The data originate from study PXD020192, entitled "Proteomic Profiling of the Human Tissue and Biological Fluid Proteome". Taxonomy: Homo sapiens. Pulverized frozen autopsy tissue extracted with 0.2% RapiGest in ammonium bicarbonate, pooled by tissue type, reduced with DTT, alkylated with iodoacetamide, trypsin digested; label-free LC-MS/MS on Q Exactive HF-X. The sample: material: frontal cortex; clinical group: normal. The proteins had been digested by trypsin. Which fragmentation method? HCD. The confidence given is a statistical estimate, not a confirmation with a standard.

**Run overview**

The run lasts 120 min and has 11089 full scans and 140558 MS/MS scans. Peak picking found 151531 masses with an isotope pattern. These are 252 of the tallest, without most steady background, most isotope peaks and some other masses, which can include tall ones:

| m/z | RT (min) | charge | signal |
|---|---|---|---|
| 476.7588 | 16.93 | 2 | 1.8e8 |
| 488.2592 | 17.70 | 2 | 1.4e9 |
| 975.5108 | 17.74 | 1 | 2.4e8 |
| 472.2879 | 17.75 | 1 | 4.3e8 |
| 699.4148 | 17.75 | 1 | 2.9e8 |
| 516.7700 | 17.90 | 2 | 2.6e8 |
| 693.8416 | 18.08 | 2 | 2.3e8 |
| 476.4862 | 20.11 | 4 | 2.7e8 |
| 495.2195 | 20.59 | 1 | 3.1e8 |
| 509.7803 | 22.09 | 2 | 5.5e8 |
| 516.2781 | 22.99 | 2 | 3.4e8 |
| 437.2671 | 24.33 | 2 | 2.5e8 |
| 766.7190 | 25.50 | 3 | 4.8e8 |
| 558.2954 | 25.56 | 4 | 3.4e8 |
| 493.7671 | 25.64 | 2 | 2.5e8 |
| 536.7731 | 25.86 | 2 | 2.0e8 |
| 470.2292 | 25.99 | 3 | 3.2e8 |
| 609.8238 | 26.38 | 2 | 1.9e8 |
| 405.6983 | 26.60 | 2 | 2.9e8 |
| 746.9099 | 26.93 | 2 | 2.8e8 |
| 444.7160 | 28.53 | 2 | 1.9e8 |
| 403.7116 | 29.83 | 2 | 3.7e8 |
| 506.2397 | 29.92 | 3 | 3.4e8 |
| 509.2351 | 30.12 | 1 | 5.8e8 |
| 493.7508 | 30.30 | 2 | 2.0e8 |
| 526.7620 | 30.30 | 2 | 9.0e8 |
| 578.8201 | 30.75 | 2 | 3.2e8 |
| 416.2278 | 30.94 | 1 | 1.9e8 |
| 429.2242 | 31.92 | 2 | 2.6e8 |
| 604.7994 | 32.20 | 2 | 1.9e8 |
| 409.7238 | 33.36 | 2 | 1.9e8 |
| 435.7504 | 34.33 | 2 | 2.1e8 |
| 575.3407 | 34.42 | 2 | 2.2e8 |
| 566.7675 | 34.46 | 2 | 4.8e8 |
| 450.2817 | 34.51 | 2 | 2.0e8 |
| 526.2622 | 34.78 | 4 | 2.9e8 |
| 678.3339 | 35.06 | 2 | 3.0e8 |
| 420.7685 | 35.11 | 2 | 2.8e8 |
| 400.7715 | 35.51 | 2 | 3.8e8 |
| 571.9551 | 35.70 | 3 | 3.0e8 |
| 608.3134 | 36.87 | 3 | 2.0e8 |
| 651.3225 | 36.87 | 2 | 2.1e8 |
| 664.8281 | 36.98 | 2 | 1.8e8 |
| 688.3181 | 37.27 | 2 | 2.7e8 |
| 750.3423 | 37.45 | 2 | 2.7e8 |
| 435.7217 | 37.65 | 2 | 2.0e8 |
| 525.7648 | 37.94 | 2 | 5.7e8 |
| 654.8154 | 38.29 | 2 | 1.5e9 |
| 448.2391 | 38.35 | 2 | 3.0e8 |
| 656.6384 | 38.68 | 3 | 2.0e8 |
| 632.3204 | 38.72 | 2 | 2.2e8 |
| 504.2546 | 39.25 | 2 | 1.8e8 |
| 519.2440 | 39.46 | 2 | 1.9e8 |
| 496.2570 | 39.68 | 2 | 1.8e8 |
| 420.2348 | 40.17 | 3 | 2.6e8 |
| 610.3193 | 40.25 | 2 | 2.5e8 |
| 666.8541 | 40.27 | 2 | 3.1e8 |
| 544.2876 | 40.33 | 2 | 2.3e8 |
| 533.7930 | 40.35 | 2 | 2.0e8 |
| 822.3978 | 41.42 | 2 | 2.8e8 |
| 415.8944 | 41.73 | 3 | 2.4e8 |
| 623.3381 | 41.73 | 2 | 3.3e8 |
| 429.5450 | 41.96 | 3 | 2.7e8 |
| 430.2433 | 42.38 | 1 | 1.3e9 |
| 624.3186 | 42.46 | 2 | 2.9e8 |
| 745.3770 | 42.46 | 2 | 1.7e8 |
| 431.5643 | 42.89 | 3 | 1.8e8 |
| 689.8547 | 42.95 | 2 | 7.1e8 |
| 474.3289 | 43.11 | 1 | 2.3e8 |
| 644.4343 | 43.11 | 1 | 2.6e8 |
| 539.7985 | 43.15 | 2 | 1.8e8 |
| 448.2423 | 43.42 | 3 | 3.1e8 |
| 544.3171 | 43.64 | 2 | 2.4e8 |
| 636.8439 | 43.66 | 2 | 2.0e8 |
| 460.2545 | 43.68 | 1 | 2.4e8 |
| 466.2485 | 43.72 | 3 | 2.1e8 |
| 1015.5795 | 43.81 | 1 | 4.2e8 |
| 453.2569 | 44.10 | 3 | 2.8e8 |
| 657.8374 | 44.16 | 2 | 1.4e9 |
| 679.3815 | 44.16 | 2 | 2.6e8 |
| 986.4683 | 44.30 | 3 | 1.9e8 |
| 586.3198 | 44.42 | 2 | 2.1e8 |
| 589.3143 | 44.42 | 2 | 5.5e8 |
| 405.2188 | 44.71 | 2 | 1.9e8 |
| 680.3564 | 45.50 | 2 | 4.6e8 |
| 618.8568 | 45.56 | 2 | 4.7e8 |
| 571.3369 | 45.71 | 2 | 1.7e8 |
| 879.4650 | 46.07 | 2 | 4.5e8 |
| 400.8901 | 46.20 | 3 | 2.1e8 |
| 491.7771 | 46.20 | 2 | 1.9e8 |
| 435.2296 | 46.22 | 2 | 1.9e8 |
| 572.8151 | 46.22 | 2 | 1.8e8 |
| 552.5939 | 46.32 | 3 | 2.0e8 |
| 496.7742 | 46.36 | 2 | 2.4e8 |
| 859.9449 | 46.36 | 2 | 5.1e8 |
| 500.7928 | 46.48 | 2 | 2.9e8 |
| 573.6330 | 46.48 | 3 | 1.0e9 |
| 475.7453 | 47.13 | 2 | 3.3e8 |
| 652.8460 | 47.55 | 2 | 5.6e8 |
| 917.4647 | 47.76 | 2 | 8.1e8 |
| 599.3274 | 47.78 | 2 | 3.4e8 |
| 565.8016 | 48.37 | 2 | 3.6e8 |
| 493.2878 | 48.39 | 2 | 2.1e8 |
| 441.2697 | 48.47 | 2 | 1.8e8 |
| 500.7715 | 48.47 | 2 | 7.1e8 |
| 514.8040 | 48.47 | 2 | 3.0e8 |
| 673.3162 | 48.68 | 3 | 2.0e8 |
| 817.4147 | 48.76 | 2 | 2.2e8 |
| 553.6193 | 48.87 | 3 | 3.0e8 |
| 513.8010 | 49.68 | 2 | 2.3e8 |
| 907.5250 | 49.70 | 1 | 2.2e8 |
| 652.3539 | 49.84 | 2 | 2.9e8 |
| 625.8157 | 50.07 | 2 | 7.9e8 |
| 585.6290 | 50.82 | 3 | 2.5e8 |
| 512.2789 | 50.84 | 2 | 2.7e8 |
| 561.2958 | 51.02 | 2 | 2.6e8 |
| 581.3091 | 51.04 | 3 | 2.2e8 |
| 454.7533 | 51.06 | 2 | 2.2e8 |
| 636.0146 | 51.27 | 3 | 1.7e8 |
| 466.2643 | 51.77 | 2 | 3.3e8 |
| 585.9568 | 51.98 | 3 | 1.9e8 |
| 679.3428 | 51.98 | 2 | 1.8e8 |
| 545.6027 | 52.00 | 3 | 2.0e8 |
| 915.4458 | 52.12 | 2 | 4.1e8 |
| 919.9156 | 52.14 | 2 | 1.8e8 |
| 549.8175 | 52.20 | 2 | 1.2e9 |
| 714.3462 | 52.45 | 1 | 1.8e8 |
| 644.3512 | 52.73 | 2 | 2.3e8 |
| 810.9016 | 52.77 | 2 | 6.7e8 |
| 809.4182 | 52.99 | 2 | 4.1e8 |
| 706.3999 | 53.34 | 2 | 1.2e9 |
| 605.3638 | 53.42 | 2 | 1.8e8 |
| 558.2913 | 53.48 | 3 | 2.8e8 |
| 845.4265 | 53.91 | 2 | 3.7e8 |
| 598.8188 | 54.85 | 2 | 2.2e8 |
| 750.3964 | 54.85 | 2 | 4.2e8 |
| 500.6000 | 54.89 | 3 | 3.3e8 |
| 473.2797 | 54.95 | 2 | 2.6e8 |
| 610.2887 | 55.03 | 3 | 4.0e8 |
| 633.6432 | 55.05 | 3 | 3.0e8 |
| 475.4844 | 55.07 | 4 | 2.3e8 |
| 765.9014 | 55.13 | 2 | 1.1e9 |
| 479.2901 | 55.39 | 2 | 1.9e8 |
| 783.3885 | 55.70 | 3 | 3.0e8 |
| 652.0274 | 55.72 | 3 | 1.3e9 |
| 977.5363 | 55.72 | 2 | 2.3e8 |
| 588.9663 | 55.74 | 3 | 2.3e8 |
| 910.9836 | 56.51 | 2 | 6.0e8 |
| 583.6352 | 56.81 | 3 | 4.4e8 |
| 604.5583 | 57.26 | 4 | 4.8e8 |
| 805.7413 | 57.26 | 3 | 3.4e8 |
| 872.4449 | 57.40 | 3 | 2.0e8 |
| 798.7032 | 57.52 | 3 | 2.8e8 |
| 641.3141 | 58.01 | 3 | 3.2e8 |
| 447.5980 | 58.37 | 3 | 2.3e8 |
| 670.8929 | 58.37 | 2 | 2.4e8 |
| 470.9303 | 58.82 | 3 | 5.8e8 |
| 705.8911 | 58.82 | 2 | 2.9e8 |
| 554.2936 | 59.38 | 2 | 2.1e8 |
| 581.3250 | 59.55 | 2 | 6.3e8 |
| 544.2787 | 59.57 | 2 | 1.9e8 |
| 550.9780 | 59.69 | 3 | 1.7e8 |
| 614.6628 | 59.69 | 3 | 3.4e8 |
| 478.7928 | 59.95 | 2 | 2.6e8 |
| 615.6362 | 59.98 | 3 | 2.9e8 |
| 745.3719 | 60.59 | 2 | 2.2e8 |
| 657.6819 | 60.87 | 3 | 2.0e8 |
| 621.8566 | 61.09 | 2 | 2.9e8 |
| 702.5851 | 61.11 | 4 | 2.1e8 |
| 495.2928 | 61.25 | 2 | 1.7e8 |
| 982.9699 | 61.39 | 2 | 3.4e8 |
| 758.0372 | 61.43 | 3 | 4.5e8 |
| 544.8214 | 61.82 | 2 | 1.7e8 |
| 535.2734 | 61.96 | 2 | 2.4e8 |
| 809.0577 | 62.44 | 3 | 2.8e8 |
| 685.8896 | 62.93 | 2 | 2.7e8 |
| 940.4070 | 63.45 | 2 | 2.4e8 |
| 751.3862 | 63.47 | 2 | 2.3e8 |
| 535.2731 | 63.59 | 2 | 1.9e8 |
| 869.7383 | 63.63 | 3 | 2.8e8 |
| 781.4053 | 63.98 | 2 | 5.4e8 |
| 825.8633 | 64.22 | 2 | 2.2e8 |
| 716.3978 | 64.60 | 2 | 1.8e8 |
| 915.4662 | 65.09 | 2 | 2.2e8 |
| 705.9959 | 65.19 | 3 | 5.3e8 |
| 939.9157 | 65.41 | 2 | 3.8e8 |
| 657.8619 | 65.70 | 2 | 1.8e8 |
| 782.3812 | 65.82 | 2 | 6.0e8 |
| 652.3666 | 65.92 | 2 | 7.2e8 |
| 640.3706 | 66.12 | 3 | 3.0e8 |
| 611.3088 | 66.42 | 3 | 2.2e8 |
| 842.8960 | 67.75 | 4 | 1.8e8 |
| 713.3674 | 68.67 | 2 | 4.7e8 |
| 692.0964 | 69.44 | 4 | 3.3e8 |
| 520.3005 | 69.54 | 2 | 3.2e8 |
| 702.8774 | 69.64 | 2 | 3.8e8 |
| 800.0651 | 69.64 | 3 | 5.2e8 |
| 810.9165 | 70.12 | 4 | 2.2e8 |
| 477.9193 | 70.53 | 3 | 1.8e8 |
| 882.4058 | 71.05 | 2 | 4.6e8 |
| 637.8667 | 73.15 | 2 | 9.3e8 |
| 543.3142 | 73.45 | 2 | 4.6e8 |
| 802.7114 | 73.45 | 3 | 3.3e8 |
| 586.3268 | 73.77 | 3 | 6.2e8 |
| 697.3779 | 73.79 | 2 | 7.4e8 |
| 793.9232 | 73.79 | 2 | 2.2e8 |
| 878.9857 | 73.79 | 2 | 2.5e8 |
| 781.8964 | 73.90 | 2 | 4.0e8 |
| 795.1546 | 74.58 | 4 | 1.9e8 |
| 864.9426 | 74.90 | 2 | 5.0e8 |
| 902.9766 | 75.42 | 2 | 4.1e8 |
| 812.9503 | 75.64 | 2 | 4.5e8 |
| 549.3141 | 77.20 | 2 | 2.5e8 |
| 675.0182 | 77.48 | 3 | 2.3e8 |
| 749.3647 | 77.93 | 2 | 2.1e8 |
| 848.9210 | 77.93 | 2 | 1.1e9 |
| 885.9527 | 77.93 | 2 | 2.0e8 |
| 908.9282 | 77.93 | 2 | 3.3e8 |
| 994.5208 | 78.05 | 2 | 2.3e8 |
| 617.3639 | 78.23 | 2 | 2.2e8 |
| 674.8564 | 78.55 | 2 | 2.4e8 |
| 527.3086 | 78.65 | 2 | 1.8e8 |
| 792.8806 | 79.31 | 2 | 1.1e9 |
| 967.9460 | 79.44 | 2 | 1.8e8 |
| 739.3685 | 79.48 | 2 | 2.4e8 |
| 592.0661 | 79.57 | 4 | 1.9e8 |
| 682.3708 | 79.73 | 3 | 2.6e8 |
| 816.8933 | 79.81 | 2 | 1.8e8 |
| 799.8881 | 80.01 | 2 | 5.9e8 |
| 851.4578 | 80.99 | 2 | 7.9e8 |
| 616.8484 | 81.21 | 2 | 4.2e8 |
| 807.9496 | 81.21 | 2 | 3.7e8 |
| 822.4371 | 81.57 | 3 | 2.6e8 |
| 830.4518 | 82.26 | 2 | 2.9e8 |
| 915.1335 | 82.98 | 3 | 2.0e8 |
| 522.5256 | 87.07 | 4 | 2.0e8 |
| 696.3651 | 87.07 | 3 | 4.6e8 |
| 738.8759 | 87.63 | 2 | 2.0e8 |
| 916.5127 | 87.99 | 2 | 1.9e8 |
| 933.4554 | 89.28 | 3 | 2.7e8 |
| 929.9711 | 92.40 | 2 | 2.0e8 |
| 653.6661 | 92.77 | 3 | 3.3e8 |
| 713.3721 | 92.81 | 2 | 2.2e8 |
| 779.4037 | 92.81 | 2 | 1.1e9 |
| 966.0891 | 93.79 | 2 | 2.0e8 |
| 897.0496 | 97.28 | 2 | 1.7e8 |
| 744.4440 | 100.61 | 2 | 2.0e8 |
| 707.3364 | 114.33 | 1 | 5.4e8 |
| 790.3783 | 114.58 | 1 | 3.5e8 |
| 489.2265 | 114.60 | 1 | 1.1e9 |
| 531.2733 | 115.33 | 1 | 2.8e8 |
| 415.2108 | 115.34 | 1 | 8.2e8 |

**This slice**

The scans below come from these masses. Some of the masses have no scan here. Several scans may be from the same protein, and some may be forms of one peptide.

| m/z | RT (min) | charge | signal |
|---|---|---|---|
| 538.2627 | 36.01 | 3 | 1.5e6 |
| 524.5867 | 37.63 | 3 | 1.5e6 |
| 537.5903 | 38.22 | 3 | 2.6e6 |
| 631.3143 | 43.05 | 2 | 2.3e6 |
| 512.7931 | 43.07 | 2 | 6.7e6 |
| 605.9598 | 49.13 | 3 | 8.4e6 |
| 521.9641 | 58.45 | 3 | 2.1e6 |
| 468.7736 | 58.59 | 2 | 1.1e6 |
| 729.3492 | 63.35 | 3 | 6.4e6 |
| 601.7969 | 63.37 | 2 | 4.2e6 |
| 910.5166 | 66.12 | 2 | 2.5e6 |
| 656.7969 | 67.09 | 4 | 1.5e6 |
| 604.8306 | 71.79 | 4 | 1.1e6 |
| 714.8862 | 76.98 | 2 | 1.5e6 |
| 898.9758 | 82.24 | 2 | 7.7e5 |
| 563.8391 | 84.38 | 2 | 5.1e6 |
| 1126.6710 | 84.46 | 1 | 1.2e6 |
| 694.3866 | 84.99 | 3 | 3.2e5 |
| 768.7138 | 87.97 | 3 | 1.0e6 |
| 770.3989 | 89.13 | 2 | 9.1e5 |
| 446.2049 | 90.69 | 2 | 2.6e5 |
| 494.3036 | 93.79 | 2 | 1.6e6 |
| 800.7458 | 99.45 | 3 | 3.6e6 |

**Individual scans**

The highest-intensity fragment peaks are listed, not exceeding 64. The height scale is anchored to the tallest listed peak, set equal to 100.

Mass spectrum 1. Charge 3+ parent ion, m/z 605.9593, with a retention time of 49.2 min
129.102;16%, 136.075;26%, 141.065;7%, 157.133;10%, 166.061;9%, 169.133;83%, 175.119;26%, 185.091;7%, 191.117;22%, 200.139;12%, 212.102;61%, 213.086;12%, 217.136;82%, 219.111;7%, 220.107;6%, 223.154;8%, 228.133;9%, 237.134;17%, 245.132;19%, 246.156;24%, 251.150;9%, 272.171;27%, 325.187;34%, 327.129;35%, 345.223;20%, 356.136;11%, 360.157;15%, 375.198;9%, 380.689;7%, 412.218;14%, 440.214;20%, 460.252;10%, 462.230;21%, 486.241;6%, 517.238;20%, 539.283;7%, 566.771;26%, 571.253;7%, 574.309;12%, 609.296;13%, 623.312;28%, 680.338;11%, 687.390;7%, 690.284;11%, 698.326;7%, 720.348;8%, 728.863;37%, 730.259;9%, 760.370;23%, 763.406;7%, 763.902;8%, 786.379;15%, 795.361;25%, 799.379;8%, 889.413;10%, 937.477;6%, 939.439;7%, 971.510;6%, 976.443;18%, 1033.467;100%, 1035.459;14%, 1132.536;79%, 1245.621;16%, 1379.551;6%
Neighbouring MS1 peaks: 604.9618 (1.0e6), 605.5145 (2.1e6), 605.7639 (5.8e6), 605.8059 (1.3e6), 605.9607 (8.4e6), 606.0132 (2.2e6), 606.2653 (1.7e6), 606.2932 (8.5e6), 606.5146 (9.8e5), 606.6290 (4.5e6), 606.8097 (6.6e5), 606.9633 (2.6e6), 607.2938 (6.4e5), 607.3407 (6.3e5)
Top hit: IMDPNIVGSEHYDVAR
Conf.: very high
Assignments: imm Y = 136.075; y1 = 175.119; internal DP-CO = 185.091; internal NI-CO = 200.139; internal PN = 212.102; internal DP = 213.086; a2 = 217.136; internal NI = 228.133; b2 = 245.132; y2 = 246.156; internal PNI = 325.187; internal DPN = 327.129; y3 = 345.223; b3 = 360.157; y6(2+) = 380.689; internal DPNI = 440.214; y4 = 460.252; y13(3+) = 486.241; y9(2+) = 517.238; y10(2+) = 566.771; b5 = 571.253; y5 = 623.312; y12(2+) = 680.338; y13-NH3(2+) = 720.348; y13(2+) = 728.863; y6 = 760.370; y14(2+) = 786.379; y7 = 889.413; y8 = 976.443; y9 = 1033.467; y10 = 1132.536; y11 = 1245.621

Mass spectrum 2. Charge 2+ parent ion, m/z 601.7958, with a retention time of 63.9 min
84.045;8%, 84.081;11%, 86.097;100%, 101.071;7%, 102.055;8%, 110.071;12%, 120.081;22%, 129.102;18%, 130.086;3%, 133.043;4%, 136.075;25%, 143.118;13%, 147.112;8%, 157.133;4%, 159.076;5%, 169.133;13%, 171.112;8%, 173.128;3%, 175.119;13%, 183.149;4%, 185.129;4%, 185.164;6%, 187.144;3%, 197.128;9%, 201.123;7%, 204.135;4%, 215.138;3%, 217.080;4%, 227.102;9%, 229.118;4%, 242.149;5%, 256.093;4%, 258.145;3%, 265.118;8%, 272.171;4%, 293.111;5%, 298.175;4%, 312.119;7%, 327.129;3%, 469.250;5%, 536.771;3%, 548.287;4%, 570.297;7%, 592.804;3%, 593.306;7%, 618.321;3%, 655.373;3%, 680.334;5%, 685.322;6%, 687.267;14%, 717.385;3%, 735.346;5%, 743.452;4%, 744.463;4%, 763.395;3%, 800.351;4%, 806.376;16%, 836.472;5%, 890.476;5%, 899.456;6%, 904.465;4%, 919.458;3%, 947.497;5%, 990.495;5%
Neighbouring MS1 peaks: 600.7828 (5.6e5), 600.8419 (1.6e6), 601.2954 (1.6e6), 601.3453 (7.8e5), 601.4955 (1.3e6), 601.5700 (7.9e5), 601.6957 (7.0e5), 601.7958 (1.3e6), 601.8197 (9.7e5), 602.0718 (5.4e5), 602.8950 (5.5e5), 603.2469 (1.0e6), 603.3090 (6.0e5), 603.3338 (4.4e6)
Top hit: TYKEYIDNR selected as M+1
Conf.: very low
Assignments: imm E-H2O = 84.045; imm K-NH3 = 84.081; imm L/I = 86.097; imm E = 102.055; imm Y = 136.075; y1 = 175.119; b2 = 265.118; y5 = 680.334; b5 = 685.322; y7-H2O = 919.458

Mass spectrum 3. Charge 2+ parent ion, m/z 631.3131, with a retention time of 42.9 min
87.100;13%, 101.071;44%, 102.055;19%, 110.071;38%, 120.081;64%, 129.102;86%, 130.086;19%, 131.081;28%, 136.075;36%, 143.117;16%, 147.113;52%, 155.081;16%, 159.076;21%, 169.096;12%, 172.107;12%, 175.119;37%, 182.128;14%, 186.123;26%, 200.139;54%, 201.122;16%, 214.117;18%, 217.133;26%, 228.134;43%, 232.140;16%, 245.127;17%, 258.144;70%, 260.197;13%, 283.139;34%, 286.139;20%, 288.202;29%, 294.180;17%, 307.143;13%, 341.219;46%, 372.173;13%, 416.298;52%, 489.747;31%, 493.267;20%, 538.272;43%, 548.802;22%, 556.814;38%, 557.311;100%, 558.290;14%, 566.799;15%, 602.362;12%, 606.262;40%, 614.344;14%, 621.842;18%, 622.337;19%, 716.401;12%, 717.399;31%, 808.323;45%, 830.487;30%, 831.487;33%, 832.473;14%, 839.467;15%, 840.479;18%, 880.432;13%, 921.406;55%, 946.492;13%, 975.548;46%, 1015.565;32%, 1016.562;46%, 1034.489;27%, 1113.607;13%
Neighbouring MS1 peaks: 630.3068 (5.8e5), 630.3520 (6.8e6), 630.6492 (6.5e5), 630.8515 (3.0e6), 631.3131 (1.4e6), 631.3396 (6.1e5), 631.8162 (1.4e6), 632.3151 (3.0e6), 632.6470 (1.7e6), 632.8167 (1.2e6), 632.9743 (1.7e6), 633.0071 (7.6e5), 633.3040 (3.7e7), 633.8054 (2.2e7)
Top hit: NLLLSDSPSC(cam)R
Conf.: very high
Assignments: y1 = 175.119; a2 = 200.139; b2 = 228.134; b3 = 341.219; y5 = 606.262; y7 = 808.323; y8 = 921.406; y9 = 1034.489

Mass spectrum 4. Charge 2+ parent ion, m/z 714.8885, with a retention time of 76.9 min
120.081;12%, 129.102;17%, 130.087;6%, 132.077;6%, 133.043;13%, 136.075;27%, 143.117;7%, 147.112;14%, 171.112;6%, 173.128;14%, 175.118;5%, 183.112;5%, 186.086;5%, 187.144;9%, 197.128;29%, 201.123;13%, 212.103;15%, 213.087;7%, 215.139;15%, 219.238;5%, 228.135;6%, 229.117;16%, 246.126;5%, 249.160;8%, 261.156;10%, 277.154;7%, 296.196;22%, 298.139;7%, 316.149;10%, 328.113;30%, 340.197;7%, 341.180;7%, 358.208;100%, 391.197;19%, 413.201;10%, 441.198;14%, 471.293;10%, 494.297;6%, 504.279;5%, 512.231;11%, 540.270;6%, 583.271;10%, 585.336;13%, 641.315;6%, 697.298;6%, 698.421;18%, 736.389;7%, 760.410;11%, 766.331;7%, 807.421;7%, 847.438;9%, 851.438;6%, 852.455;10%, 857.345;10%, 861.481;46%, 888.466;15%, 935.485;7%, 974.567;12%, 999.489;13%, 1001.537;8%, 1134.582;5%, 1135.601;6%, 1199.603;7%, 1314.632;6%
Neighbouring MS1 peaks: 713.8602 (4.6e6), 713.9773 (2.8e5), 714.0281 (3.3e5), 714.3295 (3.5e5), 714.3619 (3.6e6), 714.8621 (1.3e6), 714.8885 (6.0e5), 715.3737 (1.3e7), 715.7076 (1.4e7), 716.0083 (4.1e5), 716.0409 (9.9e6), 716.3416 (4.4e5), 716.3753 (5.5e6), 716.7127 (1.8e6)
Top hit: GLEQLQSAWAGLR
Conf.: high
Assignments: a2 = 143.117; b2 = 171.112; y1 = 175.118; y7 = 760.410; y8 = 888.466; y9 = 1001.537
Further peaks fit a co-eluting peptide: LTVPDDIAANC(cam)IYLNIPNK/3 at m/z 715.37, with y1 = 147.112; b2 = 215.139; y2 = 261.156; y3 = 358.208; y4 = 471.293; y5 = 585.336; y6 = 698.421; y7 = 861.481; y8 = 974.567

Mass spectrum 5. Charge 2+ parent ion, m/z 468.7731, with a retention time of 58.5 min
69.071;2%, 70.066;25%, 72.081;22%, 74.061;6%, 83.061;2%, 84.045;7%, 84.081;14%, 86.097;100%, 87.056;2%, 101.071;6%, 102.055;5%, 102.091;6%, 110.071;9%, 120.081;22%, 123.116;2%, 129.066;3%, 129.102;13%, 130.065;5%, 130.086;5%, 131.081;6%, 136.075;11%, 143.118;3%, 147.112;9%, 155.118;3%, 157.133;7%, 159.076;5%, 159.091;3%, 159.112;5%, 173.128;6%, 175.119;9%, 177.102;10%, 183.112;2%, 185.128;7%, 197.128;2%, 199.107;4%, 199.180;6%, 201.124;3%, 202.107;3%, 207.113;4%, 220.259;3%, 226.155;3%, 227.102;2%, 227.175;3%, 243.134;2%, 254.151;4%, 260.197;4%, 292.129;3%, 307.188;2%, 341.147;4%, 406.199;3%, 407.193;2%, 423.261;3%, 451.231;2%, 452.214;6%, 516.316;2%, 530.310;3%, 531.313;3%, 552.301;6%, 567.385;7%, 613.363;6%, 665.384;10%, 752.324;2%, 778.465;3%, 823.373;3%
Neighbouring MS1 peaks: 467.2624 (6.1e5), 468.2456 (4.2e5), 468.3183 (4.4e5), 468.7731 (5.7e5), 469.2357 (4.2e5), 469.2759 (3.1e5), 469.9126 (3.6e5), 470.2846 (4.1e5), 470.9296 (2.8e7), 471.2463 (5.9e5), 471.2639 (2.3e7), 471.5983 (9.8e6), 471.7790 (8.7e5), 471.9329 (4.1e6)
Top hit: ASLIEYIK
Conf.: moderate
Other candidates: SAIEIYLK - very low
More than one sequence is compatible with the scan.
Assignments for the leading candidate: imm E-H2O = 84.045; imm K-NH3 = 84.081; imm L/I = 86.097; imm E = 102.055; y1-H2O = 129.102; y1-NH3 = 130.086; a2 = 131.081; imm Y = 136.075; y1 = 147.112; b2 = 159.076; b3-H2O = 254.151; y2 = 260.197; internal IEY = 406.199; y3 = 423.261; y4 = 552.301; y5 = 665.384; y6 = 778.465

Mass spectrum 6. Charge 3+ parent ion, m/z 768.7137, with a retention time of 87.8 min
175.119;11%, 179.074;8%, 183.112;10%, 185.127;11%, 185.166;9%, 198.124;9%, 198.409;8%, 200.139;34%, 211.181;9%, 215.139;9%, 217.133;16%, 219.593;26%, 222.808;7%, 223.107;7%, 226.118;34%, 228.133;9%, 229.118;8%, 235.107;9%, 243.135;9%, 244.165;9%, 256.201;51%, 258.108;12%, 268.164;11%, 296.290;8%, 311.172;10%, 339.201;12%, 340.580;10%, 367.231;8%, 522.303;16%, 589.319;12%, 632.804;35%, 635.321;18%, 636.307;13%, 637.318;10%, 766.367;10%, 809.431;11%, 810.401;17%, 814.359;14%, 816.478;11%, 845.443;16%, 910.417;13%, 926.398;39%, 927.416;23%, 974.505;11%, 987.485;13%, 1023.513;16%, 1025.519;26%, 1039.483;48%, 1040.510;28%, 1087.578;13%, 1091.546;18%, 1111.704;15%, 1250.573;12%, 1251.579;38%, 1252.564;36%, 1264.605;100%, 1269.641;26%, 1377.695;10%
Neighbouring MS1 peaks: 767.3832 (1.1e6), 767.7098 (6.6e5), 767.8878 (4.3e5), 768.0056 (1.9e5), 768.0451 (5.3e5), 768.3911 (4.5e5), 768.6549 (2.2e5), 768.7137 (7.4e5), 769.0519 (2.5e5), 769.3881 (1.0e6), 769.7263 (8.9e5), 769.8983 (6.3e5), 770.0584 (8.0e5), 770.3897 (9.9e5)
Top hit: QEKDQQGIIPQLC(cam)EDLFSR
Conf.: very high
Assignments: y1 = 175.119; b2 = 258.108; internal IPQ = 339.201; y4 = 522.303; y10(2+) = 632.804; y5 = 637.318; y6 = 766.367; b7 = 814.359; b8-NH3 = 910.417; y7 = 926.398; b9-NH3 = 1023.513; y8 = 1039.483; y10 = 1264.605; y11 = 1377.695

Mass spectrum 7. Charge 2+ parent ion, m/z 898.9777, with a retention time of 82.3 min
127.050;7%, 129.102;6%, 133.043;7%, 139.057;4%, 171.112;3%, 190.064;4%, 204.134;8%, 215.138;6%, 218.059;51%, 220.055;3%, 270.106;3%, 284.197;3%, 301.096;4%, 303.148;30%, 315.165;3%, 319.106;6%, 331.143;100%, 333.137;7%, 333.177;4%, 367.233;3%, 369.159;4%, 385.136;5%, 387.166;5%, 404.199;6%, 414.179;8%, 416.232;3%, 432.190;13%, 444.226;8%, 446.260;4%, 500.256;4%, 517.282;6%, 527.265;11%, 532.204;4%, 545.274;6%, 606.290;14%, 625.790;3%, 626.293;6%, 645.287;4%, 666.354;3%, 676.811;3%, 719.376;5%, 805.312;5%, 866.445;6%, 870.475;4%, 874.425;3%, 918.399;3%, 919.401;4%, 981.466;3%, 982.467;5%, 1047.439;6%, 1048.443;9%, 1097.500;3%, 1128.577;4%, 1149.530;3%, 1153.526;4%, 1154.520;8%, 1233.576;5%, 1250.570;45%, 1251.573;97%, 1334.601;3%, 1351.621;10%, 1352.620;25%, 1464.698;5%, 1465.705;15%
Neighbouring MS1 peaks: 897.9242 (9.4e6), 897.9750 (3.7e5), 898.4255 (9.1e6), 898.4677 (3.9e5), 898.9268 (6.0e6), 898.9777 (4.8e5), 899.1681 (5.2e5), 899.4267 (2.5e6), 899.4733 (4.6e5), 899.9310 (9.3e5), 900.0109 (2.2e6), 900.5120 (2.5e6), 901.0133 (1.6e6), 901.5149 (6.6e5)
Top hit: VALEQQYWLYQLSR
Conf.: low
Assignments: b2 = 171.112; b3 = 284.197; y5 = 666.354; y8 = 1128.577

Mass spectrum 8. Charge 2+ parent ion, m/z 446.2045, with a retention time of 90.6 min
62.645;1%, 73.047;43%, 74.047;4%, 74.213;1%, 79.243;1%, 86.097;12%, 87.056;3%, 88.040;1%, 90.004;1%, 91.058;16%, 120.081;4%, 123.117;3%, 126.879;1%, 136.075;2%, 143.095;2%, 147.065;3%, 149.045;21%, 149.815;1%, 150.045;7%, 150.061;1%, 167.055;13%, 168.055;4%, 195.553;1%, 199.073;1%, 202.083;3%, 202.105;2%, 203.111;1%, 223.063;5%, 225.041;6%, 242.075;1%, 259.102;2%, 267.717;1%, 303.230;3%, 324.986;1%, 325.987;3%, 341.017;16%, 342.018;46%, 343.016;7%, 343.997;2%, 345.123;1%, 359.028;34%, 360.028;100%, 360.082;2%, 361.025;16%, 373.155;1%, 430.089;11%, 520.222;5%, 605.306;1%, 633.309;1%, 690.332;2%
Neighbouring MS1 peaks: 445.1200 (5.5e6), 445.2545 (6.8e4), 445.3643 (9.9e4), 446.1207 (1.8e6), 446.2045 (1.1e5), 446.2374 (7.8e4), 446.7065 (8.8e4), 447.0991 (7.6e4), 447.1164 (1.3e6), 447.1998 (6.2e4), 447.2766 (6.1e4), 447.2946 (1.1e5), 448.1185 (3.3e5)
Top hit: not identified

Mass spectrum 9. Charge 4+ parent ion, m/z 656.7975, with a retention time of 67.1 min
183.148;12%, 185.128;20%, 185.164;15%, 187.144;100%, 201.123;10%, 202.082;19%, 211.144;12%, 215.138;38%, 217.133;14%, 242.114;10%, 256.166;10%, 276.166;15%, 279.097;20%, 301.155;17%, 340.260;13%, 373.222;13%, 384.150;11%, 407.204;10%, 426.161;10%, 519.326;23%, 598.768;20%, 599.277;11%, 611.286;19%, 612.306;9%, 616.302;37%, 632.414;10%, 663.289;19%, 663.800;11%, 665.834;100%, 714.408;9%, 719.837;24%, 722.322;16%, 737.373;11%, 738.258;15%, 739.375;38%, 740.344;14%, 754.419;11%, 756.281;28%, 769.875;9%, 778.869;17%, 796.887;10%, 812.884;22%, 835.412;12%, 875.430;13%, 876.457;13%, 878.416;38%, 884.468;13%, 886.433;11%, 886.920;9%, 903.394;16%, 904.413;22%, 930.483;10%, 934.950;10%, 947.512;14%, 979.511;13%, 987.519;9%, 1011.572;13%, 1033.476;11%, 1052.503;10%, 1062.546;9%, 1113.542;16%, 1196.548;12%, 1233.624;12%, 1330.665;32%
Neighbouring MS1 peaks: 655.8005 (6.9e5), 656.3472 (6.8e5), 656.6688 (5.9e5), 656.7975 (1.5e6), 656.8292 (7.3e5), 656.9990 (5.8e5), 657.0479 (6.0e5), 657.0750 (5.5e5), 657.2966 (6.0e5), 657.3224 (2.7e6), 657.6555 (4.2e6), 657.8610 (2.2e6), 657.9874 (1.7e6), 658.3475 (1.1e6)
Top hit: HC(cam)QWGSPFSVIEYEC(cam)KPNETR
Conf.: very high
Assignments: internal GSP = 242.114; y2 = 276.166; b3 = 426.161; y9(2+) = 598.768; y5-NH3 = 599.277; y5 = 616.302; y10(2+) = 663.289; y11(2+) = 719.837; b6 = 756.281; y13(2+) = 812.884; y14(2+) = 886.433; y7 = 904.413; y15(2+) = 934.950; y8 = 1033.476; y9 = 1196.548

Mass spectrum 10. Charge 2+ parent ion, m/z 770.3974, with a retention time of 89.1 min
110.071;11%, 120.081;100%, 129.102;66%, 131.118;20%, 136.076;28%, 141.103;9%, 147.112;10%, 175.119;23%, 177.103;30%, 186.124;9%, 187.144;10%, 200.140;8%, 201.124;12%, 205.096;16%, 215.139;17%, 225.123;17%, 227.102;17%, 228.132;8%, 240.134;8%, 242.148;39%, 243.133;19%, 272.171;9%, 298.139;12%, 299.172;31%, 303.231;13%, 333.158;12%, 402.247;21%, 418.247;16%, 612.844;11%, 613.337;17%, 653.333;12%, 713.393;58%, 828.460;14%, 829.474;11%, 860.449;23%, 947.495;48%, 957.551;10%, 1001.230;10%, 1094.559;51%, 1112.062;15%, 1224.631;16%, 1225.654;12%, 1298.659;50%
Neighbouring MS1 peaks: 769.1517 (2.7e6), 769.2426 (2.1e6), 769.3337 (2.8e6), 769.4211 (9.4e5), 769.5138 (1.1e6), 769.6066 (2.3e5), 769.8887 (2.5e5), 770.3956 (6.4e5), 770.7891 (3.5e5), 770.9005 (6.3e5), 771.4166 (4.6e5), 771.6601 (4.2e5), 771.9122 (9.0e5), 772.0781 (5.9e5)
Top hit: IQGFFSFPVDNLR
Conf.: very high
Assignments: imm F = 120.081; y1 = 175.119; internal GF-CO = 177.103; internal GF = 205.096; b2-NH3 = 225.123; b2 = 242.148; b3 = 299.172; internal QGF = 333.158; y3 = 402.247; y6 = 713.393; y7 = 860.449; y8 = 947.495; y9 = 1094.559; y11 = 1298.659

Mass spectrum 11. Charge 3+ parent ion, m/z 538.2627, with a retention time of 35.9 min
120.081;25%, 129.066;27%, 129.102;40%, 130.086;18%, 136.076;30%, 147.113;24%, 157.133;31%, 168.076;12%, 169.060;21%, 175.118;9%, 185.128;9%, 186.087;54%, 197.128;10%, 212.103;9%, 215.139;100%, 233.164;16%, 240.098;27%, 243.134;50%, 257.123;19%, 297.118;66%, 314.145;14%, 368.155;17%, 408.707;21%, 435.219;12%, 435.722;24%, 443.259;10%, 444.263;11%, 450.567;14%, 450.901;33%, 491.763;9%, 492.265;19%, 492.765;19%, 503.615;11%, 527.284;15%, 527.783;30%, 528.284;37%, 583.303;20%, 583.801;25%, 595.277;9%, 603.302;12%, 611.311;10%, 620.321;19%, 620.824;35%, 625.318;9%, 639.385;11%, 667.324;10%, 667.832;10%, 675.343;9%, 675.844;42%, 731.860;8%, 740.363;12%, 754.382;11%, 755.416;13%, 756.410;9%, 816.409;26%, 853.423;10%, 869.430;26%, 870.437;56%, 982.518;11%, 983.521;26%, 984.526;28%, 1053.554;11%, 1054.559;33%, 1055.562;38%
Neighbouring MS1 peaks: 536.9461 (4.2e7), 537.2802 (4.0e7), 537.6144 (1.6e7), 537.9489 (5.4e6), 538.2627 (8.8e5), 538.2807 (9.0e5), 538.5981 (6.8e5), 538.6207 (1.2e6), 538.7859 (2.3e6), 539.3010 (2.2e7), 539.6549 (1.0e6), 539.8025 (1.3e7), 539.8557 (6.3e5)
Top hit: unidentified

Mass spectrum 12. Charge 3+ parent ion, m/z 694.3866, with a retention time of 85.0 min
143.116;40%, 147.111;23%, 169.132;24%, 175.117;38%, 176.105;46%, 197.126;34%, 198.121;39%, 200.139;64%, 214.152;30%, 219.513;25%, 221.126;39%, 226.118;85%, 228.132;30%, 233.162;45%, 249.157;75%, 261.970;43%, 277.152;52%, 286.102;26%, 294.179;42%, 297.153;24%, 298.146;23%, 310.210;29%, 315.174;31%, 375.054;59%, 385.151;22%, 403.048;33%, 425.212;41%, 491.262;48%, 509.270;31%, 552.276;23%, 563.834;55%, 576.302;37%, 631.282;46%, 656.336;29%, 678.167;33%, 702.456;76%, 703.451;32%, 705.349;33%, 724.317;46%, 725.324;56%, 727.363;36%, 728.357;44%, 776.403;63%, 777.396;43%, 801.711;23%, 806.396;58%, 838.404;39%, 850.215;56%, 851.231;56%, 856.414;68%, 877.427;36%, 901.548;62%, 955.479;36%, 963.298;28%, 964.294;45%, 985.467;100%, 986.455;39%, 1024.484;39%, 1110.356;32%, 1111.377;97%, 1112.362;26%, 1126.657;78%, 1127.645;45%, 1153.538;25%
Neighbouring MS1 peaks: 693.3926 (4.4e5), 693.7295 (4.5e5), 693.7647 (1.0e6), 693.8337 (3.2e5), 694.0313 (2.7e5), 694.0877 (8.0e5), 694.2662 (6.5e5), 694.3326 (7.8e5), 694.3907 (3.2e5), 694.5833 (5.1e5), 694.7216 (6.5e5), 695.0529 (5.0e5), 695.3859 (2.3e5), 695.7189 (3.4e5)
Top hit: (cam)-APPSVFAEVPQAQPVLVFK
Conf.: moderate
Assignments: y1 = 147.111; y3(2+) = 197.126; a2 = 198.121; b2 = 226.118; y2-NH3 = 277.152; y2 = 294.179; internal PQA = 297.153; internal PVL = 310.210; internal PQAQ = 425.212; b5-H2O = 491.262; b5 = 509.270; y10(2+) = 563.834; b6 = 656.336; y6 = 702.456; b7 = 727.363; b8-H2O = 838.404; b8 = 856.414; y8 = 901.548; b9 = 955.479; y10 = 1126.657

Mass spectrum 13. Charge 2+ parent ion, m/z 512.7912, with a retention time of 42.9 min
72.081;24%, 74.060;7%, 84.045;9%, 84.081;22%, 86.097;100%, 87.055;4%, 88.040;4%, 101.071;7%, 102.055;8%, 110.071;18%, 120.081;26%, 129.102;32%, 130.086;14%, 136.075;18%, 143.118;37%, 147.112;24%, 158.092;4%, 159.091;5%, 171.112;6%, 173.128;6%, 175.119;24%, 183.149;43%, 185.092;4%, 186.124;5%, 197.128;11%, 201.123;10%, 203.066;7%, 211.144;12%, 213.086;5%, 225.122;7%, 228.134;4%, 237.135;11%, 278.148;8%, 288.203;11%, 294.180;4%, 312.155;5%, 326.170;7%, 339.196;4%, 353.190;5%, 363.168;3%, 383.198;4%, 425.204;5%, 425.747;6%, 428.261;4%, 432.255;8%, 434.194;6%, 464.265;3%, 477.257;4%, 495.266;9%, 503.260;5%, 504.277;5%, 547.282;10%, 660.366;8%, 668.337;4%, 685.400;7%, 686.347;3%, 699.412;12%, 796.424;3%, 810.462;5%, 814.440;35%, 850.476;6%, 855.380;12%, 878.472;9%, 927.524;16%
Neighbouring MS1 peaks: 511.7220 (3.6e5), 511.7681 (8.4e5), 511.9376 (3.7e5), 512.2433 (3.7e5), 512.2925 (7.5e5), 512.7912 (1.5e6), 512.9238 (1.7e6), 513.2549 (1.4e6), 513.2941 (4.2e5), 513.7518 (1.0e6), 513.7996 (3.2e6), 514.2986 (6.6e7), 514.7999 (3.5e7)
Top hit: PIDERGPIK
Conf.: very high
Assignments: imm E-H2O = 84.045; imm K-NH3 = 84.081; imm L/I = 86.097; imm D = 88.040; imm E = 102.055; y1-H2O = 129.102; y1-NH3 = 130.086; y1 = 147.112; a2 = 183.149; b2 = 211.144; b3 = 326.170; b7(2+) = 383.198; y8(2+) = 464.265; precursor-NH3(2+) = 504.277; b6 = 668.337; y6 = 699.412; y7-H2O = 796.424; y7 = 814.440; a8 = 850.476; b8 = 878.472; y8 = 927.524

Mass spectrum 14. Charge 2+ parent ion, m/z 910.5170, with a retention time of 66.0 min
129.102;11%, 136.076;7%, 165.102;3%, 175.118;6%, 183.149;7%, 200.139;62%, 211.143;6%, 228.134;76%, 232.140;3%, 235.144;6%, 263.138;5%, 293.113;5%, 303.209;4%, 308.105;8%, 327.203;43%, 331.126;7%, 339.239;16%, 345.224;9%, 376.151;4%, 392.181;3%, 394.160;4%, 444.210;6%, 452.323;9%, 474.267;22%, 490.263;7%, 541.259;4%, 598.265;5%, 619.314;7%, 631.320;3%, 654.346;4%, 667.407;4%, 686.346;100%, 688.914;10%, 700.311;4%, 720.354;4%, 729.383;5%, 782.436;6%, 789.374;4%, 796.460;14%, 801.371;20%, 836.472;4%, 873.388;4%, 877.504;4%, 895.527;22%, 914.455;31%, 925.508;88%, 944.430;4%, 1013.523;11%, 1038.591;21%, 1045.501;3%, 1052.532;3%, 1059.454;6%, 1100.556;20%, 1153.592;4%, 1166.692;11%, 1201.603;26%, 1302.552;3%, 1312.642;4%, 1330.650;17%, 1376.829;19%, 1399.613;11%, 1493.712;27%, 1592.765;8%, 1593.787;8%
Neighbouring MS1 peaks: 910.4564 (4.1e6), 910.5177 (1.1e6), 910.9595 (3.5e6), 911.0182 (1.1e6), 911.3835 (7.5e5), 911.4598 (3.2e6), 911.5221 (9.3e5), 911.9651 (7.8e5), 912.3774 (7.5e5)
Top hit: LDSGAPIKIPVGPETLGR
Conf.: very high
Assignments: y1 = 175.118; y2 = 232.140; internal DSGA = 331.126; internal PIK = 339.239; y3 = 345.224; b5 = 444.210; internal PIKI = 452.323; b6 = 541.259; b7 = 654.346; y13(2+) = 688.914; y7 = 729.383; b8 = 782.436; y16(2+) = 796.460; b9-H2O = 877.504; b9 = 895.527; y9 = 925.508; y10 = 1038.591; y11 = 1166.692; y13 = 1376.829

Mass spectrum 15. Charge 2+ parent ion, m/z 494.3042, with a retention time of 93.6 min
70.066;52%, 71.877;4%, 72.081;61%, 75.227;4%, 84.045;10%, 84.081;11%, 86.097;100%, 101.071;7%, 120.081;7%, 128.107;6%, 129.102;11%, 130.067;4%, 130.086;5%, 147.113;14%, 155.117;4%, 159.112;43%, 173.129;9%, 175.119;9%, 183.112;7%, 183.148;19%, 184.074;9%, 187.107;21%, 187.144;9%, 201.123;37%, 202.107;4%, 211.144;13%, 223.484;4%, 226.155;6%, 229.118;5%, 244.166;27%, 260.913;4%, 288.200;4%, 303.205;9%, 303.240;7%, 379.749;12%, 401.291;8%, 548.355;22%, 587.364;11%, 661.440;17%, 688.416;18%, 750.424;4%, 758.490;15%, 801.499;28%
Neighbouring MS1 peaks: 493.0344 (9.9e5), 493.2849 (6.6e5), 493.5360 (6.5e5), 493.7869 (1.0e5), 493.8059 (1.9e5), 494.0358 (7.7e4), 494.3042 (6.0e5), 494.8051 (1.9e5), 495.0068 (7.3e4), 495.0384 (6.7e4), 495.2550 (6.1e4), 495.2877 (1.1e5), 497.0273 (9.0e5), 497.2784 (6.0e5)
Top hit: SVLTWLLR
Conf.: very high
Assignments: imm V = 72.081; imm L/I = 86.097; a2 = 159.112; y1 = 175.119; b2 = 187.107; y2 = 288.200; y3 = 401.291; y4 = 587.364; y5 = 688.416; y6 = 801.499

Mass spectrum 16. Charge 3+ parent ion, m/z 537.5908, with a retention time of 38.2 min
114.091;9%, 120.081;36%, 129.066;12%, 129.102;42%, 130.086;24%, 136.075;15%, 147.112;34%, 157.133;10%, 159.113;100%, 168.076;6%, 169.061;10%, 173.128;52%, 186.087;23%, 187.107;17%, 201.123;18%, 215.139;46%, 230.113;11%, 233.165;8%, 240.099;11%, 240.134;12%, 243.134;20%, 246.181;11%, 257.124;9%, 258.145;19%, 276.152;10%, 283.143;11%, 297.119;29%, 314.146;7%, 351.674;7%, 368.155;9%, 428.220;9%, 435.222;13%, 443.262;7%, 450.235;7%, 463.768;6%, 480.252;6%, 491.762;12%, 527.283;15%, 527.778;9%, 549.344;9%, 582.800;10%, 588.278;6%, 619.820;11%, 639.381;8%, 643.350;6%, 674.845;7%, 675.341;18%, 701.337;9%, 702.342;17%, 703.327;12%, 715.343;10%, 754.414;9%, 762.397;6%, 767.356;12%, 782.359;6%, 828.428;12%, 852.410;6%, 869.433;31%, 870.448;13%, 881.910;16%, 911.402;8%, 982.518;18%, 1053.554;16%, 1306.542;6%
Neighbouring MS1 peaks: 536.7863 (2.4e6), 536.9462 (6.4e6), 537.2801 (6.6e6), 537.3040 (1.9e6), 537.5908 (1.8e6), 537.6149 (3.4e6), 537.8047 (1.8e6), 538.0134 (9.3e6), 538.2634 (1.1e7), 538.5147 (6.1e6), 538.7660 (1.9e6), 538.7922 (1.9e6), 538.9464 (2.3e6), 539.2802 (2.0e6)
Top hit: QDGEGALAAPEAEPAGK
Conf.: low
Assignments: y1-H2O = 129.102; y1-NH3 = 130.086; y1 = 147.112; y2-NH3 = 187.107; internal AAP = 240.134; y3-NH3 = 258.145; y9(2+) = 435.222; y11(2+) = 527.283; y13-NH3(2+) = 582.800; y15-H2O(2+) = 675.341; y7 = 701.337; y9-NH3 = 852.410; y9 = 869.433; y11 = 1053.554

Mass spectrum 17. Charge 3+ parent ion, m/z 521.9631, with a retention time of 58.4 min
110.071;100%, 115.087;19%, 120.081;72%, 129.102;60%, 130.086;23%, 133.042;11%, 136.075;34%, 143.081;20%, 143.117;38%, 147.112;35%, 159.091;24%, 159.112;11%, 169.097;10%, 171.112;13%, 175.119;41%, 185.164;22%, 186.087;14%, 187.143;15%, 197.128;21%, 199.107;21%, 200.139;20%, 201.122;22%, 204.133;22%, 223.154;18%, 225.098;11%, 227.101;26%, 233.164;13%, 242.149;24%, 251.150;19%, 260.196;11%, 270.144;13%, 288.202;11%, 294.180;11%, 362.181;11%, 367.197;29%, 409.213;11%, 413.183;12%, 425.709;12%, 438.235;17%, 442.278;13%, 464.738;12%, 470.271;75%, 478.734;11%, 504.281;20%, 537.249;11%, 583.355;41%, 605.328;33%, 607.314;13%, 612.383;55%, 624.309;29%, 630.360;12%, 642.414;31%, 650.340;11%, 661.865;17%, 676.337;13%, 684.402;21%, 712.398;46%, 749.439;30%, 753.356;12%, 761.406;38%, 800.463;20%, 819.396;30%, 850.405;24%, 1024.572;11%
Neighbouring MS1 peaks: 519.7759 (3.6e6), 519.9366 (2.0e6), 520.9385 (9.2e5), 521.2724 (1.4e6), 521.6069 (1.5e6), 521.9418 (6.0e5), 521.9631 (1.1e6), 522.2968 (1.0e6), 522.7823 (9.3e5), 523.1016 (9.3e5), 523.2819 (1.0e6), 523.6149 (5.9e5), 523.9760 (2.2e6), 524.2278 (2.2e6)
Top hit: AAVLGQFQHPNILR
Conf.: very high
Assignments: imm H = 110.071; a2 = 115.087; imm F = 120.081; b2 = 143.081; y1 = 175.119; b3 = 242.149; y2 = 288.202; y8-NH3(2+) = 504.281; y10(2+) = 605.328; y5 = 612.383; y11(2+) = 661.865; y6 = 749.439; y8 = 1024.572

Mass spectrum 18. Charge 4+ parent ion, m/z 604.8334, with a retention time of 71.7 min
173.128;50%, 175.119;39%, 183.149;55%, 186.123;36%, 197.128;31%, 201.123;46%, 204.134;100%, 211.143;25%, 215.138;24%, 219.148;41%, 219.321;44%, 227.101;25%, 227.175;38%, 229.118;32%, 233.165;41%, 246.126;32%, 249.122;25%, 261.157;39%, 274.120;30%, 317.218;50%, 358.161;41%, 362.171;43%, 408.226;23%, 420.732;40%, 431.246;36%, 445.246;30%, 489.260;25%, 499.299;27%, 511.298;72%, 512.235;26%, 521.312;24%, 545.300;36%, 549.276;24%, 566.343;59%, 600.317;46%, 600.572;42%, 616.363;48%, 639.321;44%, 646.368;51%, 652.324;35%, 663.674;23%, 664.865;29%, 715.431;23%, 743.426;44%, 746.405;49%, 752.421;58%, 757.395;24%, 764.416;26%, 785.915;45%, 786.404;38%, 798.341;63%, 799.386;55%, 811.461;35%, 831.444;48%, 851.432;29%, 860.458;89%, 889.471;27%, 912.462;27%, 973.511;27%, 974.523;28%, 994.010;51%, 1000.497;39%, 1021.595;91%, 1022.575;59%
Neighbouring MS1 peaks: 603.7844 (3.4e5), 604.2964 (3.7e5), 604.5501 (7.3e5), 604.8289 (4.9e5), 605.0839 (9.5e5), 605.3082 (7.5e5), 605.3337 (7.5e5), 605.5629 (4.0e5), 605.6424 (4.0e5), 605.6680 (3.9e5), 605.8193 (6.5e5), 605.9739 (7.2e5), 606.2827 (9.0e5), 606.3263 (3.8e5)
Top hit: RPIAQWHSLKPEEEVDALLGK
Conf.: very high
Assignments: b3-H2O(2+) = 175.119; y2-H2O = 186.123; y2 = 204.134; y3 = 317.218; internal EEV = 358.161; b7(2+) = 445.246; b9(2+) = 545.300; b5 = 566.343; y11(2+) = 600.317; precursor-NH3(4+) = 600.572; y6 = 616.363; b16(3+) = 639.321; y7 = 715.431; b6 = 752.421; b20(3+) = 757.395; y14(2+) = 764.416; b14(2+) = 851.432; b7 = 889.471; y9 = 973.511; y9 M+1 = 974.523; b17(2+) = 994.010

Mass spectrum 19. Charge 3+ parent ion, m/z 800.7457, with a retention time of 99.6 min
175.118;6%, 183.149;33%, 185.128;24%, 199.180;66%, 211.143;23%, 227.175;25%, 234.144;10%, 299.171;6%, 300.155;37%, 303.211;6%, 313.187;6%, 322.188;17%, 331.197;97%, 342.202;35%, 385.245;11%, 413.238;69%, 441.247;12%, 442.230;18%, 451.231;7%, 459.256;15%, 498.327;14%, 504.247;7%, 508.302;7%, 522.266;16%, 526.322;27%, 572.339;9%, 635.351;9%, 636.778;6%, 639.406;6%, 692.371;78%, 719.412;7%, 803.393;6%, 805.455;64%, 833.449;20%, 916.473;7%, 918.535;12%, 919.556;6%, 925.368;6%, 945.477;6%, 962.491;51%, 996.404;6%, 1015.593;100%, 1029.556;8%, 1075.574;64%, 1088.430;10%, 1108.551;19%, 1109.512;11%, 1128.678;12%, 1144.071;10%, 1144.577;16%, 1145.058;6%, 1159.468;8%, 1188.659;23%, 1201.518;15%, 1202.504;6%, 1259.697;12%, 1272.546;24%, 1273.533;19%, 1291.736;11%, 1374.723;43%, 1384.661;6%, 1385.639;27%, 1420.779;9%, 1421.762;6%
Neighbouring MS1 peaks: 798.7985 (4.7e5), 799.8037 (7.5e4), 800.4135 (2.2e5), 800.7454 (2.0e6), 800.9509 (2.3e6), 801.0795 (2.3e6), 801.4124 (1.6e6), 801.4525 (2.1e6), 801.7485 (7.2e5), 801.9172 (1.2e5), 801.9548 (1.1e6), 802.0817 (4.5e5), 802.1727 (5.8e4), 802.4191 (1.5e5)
Top hit: IANDN(deam)SLNHEYLPILGLAEFR
Conf.: low
Other candidates: IANDNSLN(deam)HEYLPILGLAEFR - very low; IAN(deam)DNSLNHEYLPILGLAEFR - very low
The site of the modification is ambiguous.
Assignments for the leading candidate: y1 = 175.118; b2 = 185.128; b3 = 299.171; y2 = 322.188; y3 = 451.231; y9(2+) = 508.302; y4 = 522.266; y5 = 635.351; b11(2+) = 636.778; y6 = 692.371; y7 = 805.455; y8 = 918.535; y9 = 1015.593; y19(2+) = 1108.551; y10 = 1128.678; y20(2+) = 1144.071; y20(2+) M+1 = 1144.577; b11 = 1272.546; y11 = 1291.736; b12 = 1385.639; y12 = 1420.779

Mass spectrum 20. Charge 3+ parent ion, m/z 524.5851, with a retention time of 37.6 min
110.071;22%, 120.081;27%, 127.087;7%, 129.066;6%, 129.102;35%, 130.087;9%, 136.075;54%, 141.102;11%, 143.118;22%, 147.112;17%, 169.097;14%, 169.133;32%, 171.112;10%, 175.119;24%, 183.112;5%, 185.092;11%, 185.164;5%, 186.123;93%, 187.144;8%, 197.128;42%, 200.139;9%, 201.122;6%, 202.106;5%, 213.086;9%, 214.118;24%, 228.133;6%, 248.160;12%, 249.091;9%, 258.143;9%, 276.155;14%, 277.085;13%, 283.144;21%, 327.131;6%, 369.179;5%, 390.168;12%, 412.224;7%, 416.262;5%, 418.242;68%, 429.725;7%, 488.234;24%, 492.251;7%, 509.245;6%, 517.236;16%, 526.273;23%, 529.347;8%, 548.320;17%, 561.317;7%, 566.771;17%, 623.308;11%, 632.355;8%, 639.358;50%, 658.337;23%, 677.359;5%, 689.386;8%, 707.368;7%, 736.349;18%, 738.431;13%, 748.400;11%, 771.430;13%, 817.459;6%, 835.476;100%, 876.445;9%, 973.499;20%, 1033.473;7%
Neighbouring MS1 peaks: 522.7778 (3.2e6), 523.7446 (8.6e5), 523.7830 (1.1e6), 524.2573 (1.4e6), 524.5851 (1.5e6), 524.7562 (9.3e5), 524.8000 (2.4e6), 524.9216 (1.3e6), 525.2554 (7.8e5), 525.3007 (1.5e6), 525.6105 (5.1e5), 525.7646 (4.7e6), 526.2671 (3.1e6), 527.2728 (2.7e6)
Against scan 1, this peptide measures about 244.12 Da lighter. The peaks in common include that scan's y1, y5, y9, y9(2+) and y10(2+). Moved by the same mass: scan 1's b5 to 327.131 (b3 here).
Top hit: DPNIVGSEHYDVAR
Conf.: moderate
Assignments: imm H = 110.071; imm Y = 136.075; y1 = 175.119; a2 = 185.092; b2 = 213.086; b3 = 327.131; y9(2+) = 517.236; y10(2+) = 566.771; y5 = 623.308; y9 = 1033.473

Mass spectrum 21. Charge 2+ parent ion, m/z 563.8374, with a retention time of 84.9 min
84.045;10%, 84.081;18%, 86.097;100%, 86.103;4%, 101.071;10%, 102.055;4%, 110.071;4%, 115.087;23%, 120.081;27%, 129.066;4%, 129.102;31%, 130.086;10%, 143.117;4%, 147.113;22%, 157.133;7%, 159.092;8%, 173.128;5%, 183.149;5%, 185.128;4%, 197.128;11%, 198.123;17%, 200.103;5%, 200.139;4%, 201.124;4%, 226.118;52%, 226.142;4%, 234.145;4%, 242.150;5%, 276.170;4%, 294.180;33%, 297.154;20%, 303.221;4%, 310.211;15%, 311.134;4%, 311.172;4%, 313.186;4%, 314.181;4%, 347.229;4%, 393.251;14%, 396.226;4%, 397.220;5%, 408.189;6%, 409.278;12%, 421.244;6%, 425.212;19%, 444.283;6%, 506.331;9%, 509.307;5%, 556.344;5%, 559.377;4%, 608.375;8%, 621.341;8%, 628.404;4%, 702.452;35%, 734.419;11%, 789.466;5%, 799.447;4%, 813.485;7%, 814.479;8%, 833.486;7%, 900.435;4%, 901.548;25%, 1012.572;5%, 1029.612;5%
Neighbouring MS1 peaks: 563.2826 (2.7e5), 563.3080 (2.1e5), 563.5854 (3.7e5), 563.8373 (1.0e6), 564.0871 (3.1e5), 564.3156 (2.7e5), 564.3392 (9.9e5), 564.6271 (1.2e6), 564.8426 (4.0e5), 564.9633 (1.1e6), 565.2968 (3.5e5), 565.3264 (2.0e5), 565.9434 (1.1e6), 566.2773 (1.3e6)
Top hit: PQAQPVLVFK
Conf.: very high
Assignments: imm Q-NH3 = 84.045; imm K-NH3 = 84.081; imm L/I = 86.097; imm Q = 101.071; imm F = 120.081; y1-H2O = 129.102; y1-NH3 = 130.086; y1 = 147.113; internal PV = 197.128; a2 = 198.123; internal QA = 200.103; b2 = 226.118; y2-H2O = 276.170; y2 = 294.180; b3 = 297.154; internal PVL = 310.211; y3 = 393.251; internal AQPV = 396.226; a4 = 397.220; b4-NH3 = 408.189; internal PVLV = 409.278; b4 = 425.212; y4 = 506.331; internal PVLVF = 556.344; b6 = 621.341; y6 = 702.452; b7 = 734.419; y7-NH3 = 813.485; b8 = 833.486; y8 = 901.548; y9-NH3 = 1012.572; y9 = 1029.612

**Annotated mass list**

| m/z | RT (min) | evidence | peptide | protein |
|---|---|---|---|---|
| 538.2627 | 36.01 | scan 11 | unlabelled | - |
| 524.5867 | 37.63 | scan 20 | DPNIVGSEHYDVAR (uncertain) | ATP5F1B, if the peptide is right |
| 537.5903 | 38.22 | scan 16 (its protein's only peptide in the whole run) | QDGEGALAAPEAEPAGK (uncertain) | ERICH3, if the peptide is right (rests on one peptide) |
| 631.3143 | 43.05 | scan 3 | NLLLSDSPSC(cam)R | ROCK2 |
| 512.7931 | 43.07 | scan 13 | PIDERGPIK | ATP5F1B |
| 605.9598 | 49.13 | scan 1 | IMDPNIVGSEHYDVAR | ATP5F1B |
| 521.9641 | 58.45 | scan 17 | AAVLGQFQHPNILR | EPHB6 |
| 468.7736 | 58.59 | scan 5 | ASLIEYIK (uncertain) | CPM, if the peptide is right |
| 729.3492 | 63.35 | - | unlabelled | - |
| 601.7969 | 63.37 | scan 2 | TYKEYIDNR selected as M+1 (only a guess) | ARHGAP21, if the peptide is right |
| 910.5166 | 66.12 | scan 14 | LDSGAPIKIPVGPETLGR | ATP5F1B |
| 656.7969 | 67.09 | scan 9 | HC(cam)QWGSPFSVIEYEC(cam)KPNETR | CNRIP1 |
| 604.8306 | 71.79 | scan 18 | RPIAQWHSLKPEEEVDALLGK | SYT2 |
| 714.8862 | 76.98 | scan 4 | GLEQLQSAWAGLR | SPTBN4 |
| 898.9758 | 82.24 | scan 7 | VALEQQYWLYQLSR (only a guess) | SPTBN4, if the peptide is right |
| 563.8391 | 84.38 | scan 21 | PQAQPVLVFK | GOT1 |
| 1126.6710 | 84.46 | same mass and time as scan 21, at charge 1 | PQAQPVLVFK | GOT1 |
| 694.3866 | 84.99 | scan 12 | (cam)-APPSVFAEVPQAQPVLVFK (uncertain) | GOT1, if the peptide is right |
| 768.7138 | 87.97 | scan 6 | QEKDQQGIIPQLC(cam)EDLFSR | KIF1A |
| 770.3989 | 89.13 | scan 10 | IQGFFSFPVDNLR | PRPSAP1 |
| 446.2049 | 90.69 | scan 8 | unlabelled | - |
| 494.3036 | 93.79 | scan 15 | SVLTWLLR | KIF1A (or a close relative) |
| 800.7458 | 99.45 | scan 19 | IANDN(deam)SLNHEYLPILGLAEFR (site uncertain) | GOT1 |

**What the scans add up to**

- Scans 1, 13 and 14: 3 peptides of ATP synthase F(1) complex subunit beta, mitochondrial (ATP5F1B, P06576). These scans cover residues 126-143, 151-159 and 407-422 of its 529 residues. Scan 20 may belong here too.
- Scans 6 and 15: 2 peptides of Kinesin-like protein KIF1A (KIF1A, Q12756). These scans cover residues 111-129 and 309-316 of its 1690 residues. 1 of the peptides could also come from a close relative.
- Scans 19 and 21: 2 peptides of Aspartate aminotransferase, cytoplasmic (GOT1, P17174). These scans cover residues 11-20 and 61-81 of its 413 residues. Scan 12 may belong here too.